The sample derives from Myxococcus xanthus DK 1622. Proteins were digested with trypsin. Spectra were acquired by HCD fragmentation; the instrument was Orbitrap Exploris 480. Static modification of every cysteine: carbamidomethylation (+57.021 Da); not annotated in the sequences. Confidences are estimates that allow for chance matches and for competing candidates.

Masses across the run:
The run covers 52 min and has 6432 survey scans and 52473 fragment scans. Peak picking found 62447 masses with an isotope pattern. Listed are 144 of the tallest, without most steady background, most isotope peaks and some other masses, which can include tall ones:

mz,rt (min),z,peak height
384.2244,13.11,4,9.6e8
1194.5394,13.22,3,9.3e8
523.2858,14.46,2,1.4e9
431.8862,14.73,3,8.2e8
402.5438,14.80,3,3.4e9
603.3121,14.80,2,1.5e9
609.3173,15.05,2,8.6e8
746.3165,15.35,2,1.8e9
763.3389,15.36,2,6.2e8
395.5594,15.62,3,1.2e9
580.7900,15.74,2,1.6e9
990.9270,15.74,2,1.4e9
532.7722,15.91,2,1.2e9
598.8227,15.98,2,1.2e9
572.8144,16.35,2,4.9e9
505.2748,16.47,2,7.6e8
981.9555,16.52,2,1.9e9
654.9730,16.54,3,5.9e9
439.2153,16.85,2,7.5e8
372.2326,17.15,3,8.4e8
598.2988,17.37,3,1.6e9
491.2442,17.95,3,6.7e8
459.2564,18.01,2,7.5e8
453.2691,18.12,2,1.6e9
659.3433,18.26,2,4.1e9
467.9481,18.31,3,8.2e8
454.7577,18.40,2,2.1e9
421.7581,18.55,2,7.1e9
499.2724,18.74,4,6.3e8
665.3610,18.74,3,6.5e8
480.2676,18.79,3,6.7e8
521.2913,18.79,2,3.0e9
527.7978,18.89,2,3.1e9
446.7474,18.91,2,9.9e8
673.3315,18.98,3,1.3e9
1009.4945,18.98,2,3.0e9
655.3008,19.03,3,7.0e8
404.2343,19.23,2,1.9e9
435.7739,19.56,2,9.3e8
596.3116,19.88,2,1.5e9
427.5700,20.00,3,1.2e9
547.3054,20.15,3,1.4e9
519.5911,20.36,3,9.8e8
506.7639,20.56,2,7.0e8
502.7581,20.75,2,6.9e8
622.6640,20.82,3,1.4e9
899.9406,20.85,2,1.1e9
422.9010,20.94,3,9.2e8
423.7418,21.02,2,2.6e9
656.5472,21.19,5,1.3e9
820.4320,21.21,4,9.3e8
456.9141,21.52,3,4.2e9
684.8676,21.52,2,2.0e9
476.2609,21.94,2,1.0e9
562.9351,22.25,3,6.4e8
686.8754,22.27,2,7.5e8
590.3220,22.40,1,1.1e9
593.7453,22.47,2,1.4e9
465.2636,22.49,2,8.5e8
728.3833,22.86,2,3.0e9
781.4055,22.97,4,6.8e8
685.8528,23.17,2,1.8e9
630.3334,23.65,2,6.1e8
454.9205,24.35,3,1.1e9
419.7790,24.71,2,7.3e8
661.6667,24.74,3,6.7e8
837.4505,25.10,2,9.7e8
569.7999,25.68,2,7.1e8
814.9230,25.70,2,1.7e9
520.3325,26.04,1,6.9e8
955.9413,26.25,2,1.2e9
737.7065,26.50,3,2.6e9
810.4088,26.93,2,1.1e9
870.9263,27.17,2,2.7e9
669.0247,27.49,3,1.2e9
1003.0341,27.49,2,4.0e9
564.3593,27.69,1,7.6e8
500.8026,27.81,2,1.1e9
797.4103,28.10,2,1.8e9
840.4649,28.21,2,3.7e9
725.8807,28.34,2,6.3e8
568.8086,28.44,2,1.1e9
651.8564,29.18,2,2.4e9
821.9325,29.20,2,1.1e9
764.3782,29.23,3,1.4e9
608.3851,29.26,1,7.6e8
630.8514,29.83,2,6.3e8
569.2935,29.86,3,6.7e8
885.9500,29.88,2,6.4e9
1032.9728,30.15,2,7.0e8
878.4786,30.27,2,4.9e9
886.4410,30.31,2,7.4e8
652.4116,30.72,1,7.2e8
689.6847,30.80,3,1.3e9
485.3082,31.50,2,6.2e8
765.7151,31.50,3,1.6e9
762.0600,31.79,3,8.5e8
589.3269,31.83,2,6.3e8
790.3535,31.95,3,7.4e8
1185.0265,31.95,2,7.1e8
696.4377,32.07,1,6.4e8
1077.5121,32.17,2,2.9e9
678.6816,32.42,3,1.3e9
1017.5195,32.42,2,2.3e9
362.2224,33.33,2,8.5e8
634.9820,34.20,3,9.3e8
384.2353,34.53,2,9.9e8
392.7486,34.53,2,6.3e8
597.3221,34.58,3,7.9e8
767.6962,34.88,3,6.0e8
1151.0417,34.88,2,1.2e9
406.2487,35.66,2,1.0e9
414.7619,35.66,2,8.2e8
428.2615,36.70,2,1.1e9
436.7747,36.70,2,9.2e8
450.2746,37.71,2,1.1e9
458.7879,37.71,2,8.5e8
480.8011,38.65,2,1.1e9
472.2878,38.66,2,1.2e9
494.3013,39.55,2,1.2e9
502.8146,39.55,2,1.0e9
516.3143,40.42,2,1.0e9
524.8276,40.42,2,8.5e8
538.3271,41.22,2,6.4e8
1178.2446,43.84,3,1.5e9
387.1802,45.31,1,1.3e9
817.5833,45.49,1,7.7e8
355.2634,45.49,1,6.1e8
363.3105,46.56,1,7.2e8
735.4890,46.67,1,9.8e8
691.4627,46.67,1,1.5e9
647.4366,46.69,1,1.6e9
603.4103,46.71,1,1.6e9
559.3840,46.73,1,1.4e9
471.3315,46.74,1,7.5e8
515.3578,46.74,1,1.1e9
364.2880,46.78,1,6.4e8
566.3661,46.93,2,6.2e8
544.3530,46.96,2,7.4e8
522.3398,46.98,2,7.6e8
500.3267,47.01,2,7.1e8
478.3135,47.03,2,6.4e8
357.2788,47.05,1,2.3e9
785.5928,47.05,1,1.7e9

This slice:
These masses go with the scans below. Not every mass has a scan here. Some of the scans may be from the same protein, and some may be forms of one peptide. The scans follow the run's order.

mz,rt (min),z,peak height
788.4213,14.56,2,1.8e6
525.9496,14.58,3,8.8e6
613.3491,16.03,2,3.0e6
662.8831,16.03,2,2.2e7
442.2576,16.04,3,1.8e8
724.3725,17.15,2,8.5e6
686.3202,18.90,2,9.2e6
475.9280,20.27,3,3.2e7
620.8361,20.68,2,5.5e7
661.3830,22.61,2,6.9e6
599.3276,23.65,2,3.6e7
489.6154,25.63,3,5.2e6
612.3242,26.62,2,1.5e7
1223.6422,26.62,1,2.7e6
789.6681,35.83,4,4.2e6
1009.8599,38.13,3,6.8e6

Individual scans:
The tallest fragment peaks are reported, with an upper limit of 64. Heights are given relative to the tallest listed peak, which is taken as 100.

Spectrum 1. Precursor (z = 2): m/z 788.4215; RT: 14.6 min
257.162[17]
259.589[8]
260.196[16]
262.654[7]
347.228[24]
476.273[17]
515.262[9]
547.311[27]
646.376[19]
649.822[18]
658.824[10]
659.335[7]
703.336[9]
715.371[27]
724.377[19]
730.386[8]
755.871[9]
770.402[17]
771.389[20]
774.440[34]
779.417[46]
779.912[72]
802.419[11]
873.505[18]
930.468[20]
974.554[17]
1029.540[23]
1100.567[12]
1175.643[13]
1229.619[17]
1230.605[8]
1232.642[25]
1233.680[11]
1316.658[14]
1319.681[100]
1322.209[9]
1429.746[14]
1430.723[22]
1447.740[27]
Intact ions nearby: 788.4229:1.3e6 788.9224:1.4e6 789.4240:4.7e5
Peptide: KQSGSNTVQVAESIK [99%]
Interpreted peaks: 260.20: y2 +IK, 347.23: y3 +S, 476.27: y4 +E, 547.31: y5 +A, 646.38: y6 +V, 774.44: y7 +Q, 873.51: y8 +V, 974.55: y9 +T, 1175.64: y11 +SN, 1232.64: y12 +G, 1319.68: y13 +S, 1447.74: y14 +Q, 724.38: y14^2, 257.16: b2 +KQ, 703.34: b7, 802.42: b8 +V, 930.47: b9 +Q, 1029.54: b10 +V, 515.26: b10^2, 1100.57: b11 +A, 1229.62: b12 +E, 1316.66: b13 +S, 658.82: b13^2, 1429.75: b14 +I, 715.37: b14^2, 1430.72: y14-17, 649.82: b13-18^2, 779.42: prec-18^2, 779.91: prec-17^2

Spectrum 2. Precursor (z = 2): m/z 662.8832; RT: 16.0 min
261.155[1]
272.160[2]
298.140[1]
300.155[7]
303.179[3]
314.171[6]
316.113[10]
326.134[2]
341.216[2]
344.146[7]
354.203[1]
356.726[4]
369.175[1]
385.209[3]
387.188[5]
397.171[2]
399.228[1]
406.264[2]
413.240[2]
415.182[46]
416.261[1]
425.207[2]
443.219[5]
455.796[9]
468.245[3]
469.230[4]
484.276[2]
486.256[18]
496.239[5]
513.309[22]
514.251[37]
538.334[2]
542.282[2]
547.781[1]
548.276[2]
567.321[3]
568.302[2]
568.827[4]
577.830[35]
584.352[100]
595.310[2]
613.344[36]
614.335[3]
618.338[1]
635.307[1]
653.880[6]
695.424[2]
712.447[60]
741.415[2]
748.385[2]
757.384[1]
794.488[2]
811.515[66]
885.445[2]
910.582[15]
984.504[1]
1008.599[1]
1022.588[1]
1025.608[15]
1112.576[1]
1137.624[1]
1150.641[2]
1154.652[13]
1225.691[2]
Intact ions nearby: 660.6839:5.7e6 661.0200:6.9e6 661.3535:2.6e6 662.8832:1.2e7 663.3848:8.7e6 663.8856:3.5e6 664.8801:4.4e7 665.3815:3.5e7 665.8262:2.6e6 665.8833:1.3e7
Peptide: VAEDVVKPALQR [99%]
Interpreted peaks: 303.18: y2 +QR, 416.26: y3 +L, 584.35: y5 +PA, 712.45: y6 +K, 356.73: y6^2, 811.52: y7 +V, 406.26: y7^2, 910.58: y8 +V, 455.80: y8^2, 1025.61: y9 +D, 513.31: y9^2, 1154.65: y10 +E, 577.83: y10^2, 1225.69: y11 +A, 613.34: y11^2, 300.16: b3 +VAE, 415.18: b4 +D, 514.25: b5 +V, 741.42: b7 +VK, 1022.59: b10 +PAL, 1150.64: b11 +Q, 567.32: y5-17, 695.42: y6-17, 794.49: y7-17, 1137.62: y10-17, 568.83: y10-18^2, 397.17: b4-18, 496.24: b5-18, 595.31: b6-18, 272.16: a3, 387.19: a4, 486.26: a5, 653.88: prec-18^2, 314.17: internal-DVV, 316.11: internal-AED, 326.13: internal-EDV-18, 344.15: internal-EDV

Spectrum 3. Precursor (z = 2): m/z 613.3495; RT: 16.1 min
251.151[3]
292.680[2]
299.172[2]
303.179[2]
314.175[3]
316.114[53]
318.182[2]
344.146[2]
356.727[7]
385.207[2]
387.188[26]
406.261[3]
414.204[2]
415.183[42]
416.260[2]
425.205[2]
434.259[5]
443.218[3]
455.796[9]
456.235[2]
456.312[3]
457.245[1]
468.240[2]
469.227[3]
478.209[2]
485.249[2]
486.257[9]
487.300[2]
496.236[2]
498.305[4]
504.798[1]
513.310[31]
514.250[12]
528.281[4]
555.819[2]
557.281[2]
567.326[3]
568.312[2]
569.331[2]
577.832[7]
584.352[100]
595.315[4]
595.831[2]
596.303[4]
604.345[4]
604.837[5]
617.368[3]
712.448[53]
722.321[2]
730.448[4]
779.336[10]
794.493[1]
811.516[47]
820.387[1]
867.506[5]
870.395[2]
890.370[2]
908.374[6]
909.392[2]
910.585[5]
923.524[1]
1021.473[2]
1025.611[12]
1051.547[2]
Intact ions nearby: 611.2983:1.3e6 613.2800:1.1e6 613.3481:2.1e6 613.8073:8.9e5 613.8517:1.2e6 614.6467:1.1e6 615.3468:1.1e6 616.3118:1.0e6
Against scan 2, the neutral mass is about 99.07 Da lighter. The two peak together, so the shorter may have broken off the longer in the ion source. Shared peaks include scan 2's y6^2, y7, y7^2, y8, y8^2, y9, y9^2 and y10^2. Shifted by that mass: that scan's b4 to 316.11 (b3 here), b5 to 415.18 (b4 here), b10 to 923.52 (b9 here).
Peptide: AEDVVKPALQR [99%]
Interpreted peaks: 303.18: y2 +QR, 416.26: y3 +L, 487.30: y4 +A, 584.35: y5 +P, 292.68: y5^2, 712.45: y6 +K, 356.73: y6^2, 811.52: y7 +V, 406.26: y7^2, 910.59: y8 +V, 455.80: y8^2, 1025.61: y9 +D, 513.31: y9^2, 577.83: y10^2 +E, 316.11: b3 +AED, 415.18: b4 +V, 514.25: b5 +V, 923.52: b9, 567.33: y5-17, 794.49: y7-17, 504.80: y9-17^2, 496.24: b5-18, 387.19: a4, 486.26: a5, 604.35: prec-18^2, 604.84: prec-17^2, 344.15: internal-EDV, 443.22: internal-EDVV

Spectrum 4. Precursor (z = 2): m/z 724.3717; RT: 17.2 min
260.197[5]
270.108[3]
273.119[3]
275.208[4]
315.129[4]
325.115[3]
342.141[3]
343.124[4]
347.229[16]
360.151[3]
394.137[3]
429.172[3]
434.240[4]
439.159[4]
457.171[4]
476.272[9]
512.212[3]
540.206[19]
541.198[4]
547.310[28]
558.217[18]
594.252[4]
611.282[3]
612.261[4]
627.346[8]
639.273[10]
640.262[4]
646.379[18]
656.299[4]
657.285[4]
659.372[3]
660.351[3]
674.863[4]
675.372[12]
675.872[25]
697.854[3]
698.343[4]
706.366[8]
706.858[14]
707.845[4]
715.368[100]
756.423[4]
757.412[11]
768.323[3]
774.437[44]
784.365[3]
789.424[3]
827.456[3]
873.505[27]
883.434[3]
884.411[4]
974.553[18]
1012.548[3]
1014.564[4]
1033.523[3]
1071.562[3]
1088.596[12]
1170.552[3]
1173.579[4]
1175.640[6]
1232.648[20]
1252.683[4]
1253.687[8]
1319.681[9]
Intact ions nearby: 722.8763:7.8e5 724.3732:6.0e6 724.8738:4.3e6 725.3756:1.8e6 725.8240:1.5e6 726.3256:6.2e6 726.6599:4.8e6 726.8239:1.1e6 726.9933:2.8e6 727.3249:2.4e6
Against scan 1, the neutral mass is about 128.10 Da lighter. Shared peaks include scan 1's y4, y5, y6, y7, y8, y9, y12 and y13.
Peptide: QSGSNTVQVAESIK [99%]
Interpreted peaks: 260.20: y2 +IK, 347.23: y3 +S, 476.27: y4 +E, 547.31: y5 +A, 646.38: y6 +V, 774.44: y7 +Q, 873.51: y8 +V, 974.55: y9 +T, 1088.60: y10 +N, 1232.65: y12 +GS, 1319.68: y13 +S, 273.12: b3 +QSG, 360.15: b4 +S, 756.42: y7-18, 757.41: y7-17, 1071.56: y10-17, 342.14: b4-18, 343.12: b4-17, 457.17: b5-17, 558.22: b6-17, 656.30: b7-18, 657.29: b7-17, 784.37: b8-18, 883.43: b9-18, 884.41: b9-17, 715.37: prec-18^2

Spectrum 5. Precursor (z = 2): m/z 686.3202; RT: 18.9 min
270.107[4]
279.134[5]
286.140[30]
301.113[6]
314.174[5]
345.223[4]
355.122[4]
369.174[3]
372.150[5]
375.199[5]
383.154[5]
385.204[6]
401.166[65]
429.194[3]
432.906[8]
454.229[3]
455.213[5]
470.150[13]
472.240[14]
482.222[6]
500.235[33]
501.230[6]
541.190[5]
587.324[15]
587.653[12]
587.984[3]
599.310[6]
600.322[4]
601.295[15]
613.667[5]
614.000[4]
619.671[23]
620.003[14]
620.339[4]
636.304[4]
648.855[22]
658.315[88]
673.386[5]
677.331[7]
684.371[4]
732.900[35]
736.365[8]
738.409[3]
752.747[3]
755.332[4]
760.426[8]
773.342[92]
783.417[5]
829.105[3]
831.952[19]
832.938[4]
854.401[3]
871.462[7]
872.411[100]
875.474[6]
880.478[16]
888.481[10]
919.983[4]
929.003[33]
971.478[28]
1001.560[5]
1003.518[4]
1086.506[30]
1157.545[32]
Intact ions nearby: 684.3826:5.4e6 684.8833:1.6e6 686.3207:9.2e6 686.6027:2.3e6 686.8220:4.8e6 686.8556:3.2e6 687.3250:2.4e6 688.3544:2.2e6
Peptide: DVADVVDGPEEAR [99%]
Interpreted peaks: 375.20: y3 +EAR, 601.30: y5 +PE, 658.32: y6 +G, 773.34: y7 +D, 872.41: y8 +V, 971.48: y9 +V, 1086.51: y10 +D, 1157.55: y11 +A, 286.14: b3 +DVA, 401.17: b4 +D, 500.24: b5 +V, 755.33: y7-18, 854.40: y8-18, 383.15: b4-18, 482.22: b5-18, 472.24: a5, 270.11: internal-DGP, 314.17: internal-DVV, 369.17: internal-VDGP, 429.19: internal-DVVD
Probable co-eluting peptide: AGDQIQSGVDAAIK (2+, m/z 686.86): 372.15: b4, 673.39: y7, 888.48: y9, 1001.56: y10

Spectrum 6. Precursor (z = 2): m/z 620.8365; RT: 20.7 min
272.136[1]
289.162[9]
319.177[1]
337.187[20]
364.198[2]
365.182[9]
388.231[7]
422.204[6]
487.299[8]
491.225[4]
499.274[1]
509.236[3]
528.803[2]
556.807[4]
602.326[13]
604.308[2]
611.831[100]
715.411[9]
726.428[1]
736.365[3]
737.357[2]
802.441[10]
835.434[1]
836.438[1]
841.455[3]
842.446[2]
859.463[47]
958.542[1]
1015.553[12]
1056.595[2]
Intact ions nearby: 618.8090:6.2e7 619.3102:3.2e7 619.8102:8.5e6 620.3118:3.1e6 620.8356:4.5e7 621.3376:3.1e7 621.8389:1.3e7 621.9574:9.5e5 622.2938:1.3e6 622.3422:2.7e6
Peptide: QPGVGSIDVVGGR [99%]
Interpreted peaks: 289.16: y3 +GGR, 388.23: y4 +V, 487.30: y5 +V, 602.33: y6 +D, 715.41: y7 +I, 802.44: y8 +S, 859.46: y9 +G, 958.54: y10 +V, 1015.55: y11 +G, 556.81: y12^2 +P, 272.14: y3-17, 841.46: y9-18, 499.27: y11-18^2, 364.20: b4-18, 365.18: b4-17, 422.20: b5-17, 509.24: b6-17, 736.37: b8-18, 835.43: b9-18, 611.83: prec-18^2

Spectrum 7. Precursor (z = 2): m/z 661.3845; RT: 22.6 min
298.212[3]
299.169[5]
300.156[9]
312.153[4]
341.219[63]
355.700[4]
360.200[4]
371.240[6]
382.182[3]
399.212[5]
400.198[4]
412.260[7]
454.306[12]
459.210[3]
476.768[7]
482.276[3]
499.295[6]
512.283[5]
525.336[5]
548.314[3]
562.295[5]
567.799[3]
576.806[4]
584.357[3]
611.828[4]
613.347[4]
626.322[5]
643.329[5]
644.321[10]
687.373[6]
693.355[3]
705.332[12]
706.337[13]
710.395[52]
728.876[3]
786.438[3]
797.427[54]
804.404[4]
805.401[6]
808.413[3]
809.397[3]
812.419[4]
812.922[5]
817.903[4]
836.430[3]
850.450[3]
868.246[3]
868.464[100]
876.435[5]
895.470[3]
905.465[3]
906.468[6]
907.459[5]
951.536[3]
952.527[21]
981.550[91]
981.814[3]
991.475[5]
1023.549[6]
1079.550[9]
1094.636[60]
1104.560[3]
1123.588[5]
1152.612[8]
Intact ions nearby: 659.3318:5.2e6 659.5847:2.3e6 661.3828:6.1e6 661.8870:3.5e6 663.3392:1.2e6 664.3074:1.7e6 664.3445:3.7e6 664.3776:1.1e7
Peptide: NIIIASPNGAPVR [99%]
Interpreted peaks: 371.24: y3 +PVR, 499.30: y5 +GA, 613.35: y6 +N, 710.40: y7 +P, 355.70: y7^2, 797.43: y8 +S, 399.21: y8^2, 868.46: y9 +A, 981.55: y10 +I, 1094.64: y11 +I, 341.22: b3 +NII, 454.31: b4 +I, 525.34: b5 +A, 951.54: b10, 482.28: y5-17, 693.36: y7-17, 850.45: y9-18, 298.21: internal-IIA

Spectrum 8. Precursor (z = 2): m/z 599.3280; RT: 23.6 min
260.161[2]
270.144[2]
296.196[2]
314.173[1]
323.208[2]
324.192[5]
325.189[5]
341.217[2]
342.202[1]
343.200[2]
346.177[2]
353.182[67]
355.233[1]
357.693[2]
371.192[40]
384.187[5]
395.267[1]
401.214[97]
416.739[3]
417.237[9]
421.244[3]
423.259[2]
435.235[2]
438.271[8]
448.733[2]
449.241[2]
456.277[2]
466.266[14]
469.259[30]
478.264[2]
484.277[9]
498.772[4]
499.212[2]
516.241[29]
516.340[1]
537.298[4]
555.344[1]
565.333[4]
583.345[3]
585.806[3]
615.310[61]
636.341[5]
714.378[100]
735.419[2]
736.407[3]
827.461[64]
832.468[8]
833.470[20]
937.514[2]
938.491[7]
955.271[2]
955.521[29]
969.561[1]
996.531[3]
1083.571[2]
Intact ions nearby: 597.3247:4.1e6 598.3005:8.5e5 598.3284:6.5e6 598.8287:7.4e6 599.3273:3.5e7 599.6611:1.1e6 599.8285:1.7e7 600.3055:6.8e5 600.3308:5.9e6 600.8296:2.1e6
Peptide: EIQIVVDPER [99%]
Interpreted peaks: 401.21: y3 +PER, 516.24: y4 +D, 615.31: y5 +V, 714.38: y6 +V, 357.69: y6^2, 827.46: y7 +I, 955.52: y8 +Q, 478.26: y8^2, 371.19: b3 +EIQ, 484.28: b4 +I, 583.35: b5 +V, 384.19: y3-17, 499.21: y4-17, 937.51: y8-18, 938.49: y8-17, 469.26: y8-18^2, 353.18: b3-18, 466.27: b4-18, 565.33: b5-18, 343.20: a3, 314.17: internal-VVD, 341.22: internal-QIV, 355.23: internal-IQI

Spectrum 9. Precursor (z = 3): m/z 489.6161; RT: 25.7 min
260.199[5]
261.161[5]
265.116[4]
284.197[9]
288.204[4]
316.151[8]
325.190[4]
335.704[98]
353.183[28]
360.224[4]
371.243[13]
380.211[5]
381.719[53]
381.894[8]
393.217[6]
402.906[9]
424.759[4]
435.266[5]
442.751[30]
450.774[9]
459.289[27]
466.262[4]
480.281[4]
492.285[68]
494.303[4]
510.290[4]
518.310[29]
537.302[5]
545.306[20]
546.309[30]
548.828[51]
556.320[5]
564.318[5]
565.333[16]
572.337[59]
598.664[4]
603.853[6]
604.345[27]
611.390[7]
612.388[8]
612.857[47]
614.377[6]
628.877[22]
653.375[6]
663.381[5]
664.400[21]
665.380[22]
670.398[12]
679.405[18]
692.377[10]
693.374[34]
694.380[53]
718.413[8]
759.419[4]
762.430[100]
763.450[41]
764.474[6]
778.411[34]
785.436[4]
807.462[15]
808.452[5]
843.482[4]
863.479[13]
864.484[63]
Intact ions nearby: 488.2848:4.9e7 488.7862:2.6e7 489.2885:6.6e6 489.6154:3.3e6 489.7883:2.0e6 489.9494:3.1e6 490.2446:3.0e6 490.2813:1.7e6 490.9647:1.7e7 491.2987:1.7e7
Against scan 8, the neutral mass is about 269.19 Da heavier. Moved by the same mass, divided by the ion's charge: that scan's y3 to 670.40 (y5 here), y6^2 to 492.29 (y8^2 here), y8^2 to 612.86 (y10^2 here).
Peptide: EIQIVVDPERLR [99%]
Interpreted peaks: 288.20: y2 +LR, 670.40: y5 +PER, 335.70: y5^2, 393.22: y6^2 +D, 442.75: y7^2 +V, 492.29: y8^2 +V, 548.83: y9^2 +I, 612.86: y10^2 +Q, 556.32: y4-17, 653.38: y5-17, 603.85: y10-18^2, 604.35: y10-17^2, 353.18: b3-18, 466.26: b4-18, 565.33: b5-18, 664.40: b6-18, 665.38: b6-17

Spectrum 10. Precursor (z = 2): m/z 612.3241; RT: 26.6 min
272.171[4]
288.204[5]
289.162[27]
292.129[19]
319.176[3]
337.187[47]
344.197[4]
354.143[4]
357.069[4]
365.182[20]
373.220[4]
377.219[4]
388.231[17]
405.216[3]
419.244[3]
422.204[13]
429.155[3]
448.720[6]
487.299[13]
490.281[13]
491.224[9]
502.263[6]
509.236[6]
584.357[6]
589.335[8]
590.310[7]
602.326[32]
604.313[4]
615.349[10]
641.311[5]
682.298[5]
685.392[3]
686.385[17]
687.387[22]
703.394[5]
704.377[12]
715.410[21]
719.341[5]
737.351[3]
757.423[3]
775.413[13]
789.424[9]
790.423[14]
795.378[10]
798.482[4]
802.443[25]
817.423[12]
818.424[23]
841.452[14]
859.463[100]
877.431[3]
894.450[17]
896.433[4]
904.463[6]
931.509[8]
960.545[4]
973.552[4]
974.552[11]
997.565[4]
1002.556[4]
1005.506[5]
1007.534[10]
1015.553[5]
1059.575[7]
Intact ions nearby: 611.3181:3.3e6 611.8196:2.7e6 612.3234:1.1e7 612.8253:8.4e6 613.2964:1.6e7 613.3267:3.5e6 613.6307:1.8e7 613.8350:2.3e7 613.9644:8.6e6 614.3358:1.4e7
Compared with scan 6, this peptide measures about 17.02 Da lighter. Recurring here: scan 6's y3, y4, y5, y6, y7, y8, y9 and y11.
Peptide: (pyro)-QPGVGSIDVVGGR [99%]
Interpreted peaks: 289.16: y3 +GGR, 388.23: y4 +V, 487.30: y5 +V, 602.33: y6 +D, 715.41: y7 +I, 802.44: y8 +S, 859.46: y9 +G, 1015.55: y11 +GV, 365.18: b4, 422.20: b5 +G, 509.24: b6 +S, 737.35: b8 +ID, 841.45: y9-18, 491.22: b6-18, 604.31: b7-18, 719.34: b8-18, 337.19: a4
Probable co-eluting peptide: YGALMALETPR (2+, m/z 611.32): 272.17: y2, 292.13: b3, 373.22: y3, 405.22: b4, 502.26: y4, 615.35: y5, 686.39: y6, 817.42: y7

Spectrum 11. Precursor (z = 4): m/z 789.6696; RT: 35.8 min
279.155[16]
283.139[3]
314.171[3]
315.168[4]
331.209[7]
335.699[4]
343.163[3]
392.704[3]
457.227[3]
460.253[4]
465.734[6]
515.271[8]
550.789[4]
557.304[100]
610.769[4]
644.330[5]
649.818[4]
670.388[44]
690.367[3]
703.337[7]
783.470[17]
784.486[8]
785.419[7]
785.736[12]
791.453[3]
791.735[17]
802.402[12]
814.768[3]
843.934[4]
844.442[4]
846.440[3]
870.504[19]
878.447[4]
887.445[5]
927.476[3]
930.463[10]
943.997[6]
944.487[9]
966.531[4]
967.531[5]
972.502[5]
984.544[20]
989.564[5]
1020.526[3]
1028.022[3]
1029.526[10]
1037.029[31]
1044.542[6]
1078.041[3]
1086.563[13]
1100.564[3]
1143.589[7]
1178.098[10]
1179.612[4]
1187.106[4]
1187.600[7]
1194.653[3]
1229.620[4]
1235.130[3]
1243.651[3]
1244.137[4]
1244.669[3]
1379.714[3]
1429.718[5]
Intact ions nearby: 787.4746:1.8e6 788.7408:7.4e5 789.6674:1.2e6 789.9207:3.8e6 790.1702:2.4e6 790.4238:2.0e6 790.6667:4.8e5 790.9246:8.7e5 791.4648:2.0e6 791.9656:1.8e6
Relative to scan 1, the neutral mass is about 1579.82 Da heavier. Shared peaks include that scan's b7, b8, b9, b10, b10^2, b11, b12 and b14.
Peptide: KQSGSNTVQVAESIKESLGEVNSLLPEGVR [99%]
Interpreted peaks: 331.21: y3 +GVR, 460.25: y4 +E, 557.30: y5 +P, 279.16: y5^2, 670.39: y6 +L, 335.70: y6^2, 783.47: y7 +L, 870.50: y8 +S, 984.54: y9 +N, 785.42: y22^3, 703.34: b7, 802.40: b8 +V, 930.46: b9 +Q, 465.73: b9^2, 1029.53: b10 +V, 515.27: b10^2, 1100.56: b11 +A, 550.79: b11^2, 1229.62: b12 +E, 1429.72: b14 +SI, 843.93: b16^2 +KE, 887.45: b17^2 +S, 944.00: b18^2 +L, 972.50: b19^2 +G, 1037.03: b20^2 +E, 1086.56: b21^2 +V, 1143.59: b22^2 +N, 1187.11: b23^2 +S, 791.74: b23^3, 1243.65: b24^2 +L, 966.53: y9-18, 967.53: y9-17, 1194.65: y11-18, 343.16: b7-18^2, 392.70: b8-18^2, 457.23: b9-17^2, 649.82: b13-18^2, 878.45: b17-18^2, 1028.02: b20-18^2, 1078.04: b21-17^2, 1178.10: b23-18^2, 1235.13: b24-17^2, 315.17: internal-NTV, 844.44: b16^2+i, 1187.60: b23^2+i

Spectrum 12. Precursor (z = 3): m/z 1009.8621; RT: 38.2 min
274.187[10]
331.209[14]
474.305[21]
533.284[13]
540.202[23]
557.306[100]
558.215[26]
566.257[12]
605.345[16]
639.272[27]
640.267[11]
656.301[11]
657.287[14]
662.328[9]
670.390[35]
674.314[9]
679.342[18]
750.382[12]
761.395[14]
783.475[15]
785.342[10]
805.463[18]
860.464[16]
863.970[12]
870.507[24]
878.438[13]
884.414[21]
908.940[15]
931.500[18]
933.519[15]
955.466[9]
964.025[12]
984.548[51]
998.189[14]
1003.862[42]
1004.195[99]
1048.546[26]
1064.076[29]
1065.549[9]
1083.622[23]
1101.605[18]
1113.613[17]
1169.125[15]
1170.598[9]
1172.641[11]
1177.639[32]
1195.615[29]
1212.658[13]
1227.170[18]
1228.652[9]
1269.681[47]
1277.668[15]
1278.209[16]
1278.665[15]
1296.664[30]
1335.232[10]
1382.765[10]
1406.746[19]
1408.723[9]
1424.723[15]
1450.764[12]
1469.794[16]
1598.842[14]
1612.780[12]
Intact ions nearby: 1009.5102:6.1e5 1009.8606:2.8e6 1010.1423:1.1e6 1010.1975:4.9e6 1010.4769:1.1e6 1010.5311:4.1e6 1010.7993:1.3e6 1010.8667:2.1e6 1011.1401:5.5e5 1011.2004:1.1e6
Against scan 11, the neutral mass is about 128.08 Da lighter. Shared peaks include that scan's y3, y5, y6, y7, y8 and y9. Moved by the same mass: that scan's b8 to 674.31 (b7 here).
Peptide: QSGSNTVQVAESIKESLGEVNSLLPEGVR [99%]
Interpreted peaks: 274.19: y2 +VR, 331.21: y3 +G, 557.31: y5 +PE, 670.39: y6 +L, 783.48: y7 +L, 870.51: y8 +S, 984.55: y9 +N, 1083.62: y10 +V, 1212.66: y11 +E, 1269.68: y12 +G, 1382.77: y13 +L, 1469.79: y14 +S, 1598.84: y15 +E, 863.97: y16^2 +K, 964.03: y18^2 +SI, 1064.08: y20^2 +AE, 1113.61: y21^2 +V, 1177.64: y22^2 +Q, 1227.17: y23^2 +V, 1406.75: y27^2, 674.31: b7, 1169.13: y22-17^2, 558.22: b6-17, 656.30: b7-18, 657.29: b7-17, 785.34: b8-17, 884.41: b9-17, 1170.60: b23-18^2, 1003.86: prec-18^3, 1004.20: prec-17^3
Probable co-eluting peptide: EIHDAIAQGTDTYGMQTFDQSLMSLVR (3+, m/z 1009.81): 474.31: y4, 566.26: b5, 605.35: y5, 679.34: b6, 750.38: b7, 805.46: y7, 878.44: b8, 933.52: y8, 1048.55: y9, 1195.62: y10, 1296.66: y11, 1424.72: y12, 1612.78: y14

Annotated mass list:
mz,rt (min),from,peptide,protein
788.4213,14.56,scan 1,KQSGSNTVQVAESIK,"RND transporter, hydrophobe/amphiphile efflux-1 (HAE1) family (Q1D847)"
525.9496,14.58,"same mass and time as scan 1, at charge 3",KQSGSNTVQVAESIK,"RND transporter, hydrophobe/amphiphile efflux-1 (HAE1) family (Q1D847)"
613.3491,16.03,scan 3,AEDVVKPALQR,"RND transporter, hydrophobe/amphiphile efflux-1 (HAE1) family (Q1D847)"
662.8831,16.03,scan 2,VAEDVVKPALQR,"RND transporter, hydrophobe/amphiphile efflux-1 (HAE1) family (Q1D847)"
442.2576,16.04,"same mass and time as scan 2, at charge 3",VAEDVVKPALQR,"RND transporter, hydrophobe/amphiphile efflux-1 (HAE1) family (Q1D847)"
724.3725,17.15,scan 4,QSGSNTVQVAESIK,"RND transporter, hydrophobe/amphiphile efflux-1 (HAE1) family (Q1D847)"
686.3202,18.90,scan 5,DVADVVDGPEEAR,"RND transporter, hydrophobe/amphiphile efflux-1 (HAE1) family (Q1D847)"
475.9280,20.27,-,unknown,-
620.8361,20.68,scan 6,QPGVGSIDVVGGR,"RND transporter, hydrophobe/amphiphile efflux-1 (HAE1) family (Q1D847)"
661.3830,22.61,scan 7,NIIIASPNGAPVR,"RND transporter, hydrophobe/amphiphile efflux-1 (HAE1) family (Q1D847)"
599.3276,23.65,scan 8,EIQIVVDPER,"RND transporter, hydrophobe/amphiphile efflux-1 (HAE1) family (Q1D847)"
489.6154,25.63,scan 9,EIQIVVDPERLR,"RND transporter, hydrophobe/amphiphile efflux-1 (HAE1) family (Q1D847)"
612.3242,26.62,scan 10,(pyro)-QPGVGSIDVVGGR,"RND transporter, hydrophobe/amphiphile efflux-1 (HAE1) family (Q1D847)"
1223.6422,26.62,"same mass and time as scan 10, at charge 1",(pyro)-QPGVGSIDVVGGR,"RND transporter, hydrophobe/amphiphile efflux-1 (HAE1) family (Q1D847)"
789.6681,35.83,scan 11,KQSGSNTVQVAESIKESLGEVNSLLPEGVR,"RND transporter, hydrophobe/amphiphile efflux-1 (HAE1) family (Q1D847)"
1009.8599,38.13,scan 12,QSGSNTVQVAESIKESLGEVNSLLPEGVR,"RND transporter, hydrophobe/amphiphile efflux-1 (HAE1) family (Q1D847)"

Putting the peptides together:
- Scans 1, 2, 3, 4, 5, 6, 7, 8, 9, 10, 11 and 12: 11 peptides of RND transporter, hydrophobe/amphiphile efflux-1 (HAE1) family (MXAN_2967, Q1D847). These scans cover residues 153-177, 180-191, 239-251, 254-266 and 283-312 of its 1046 residues.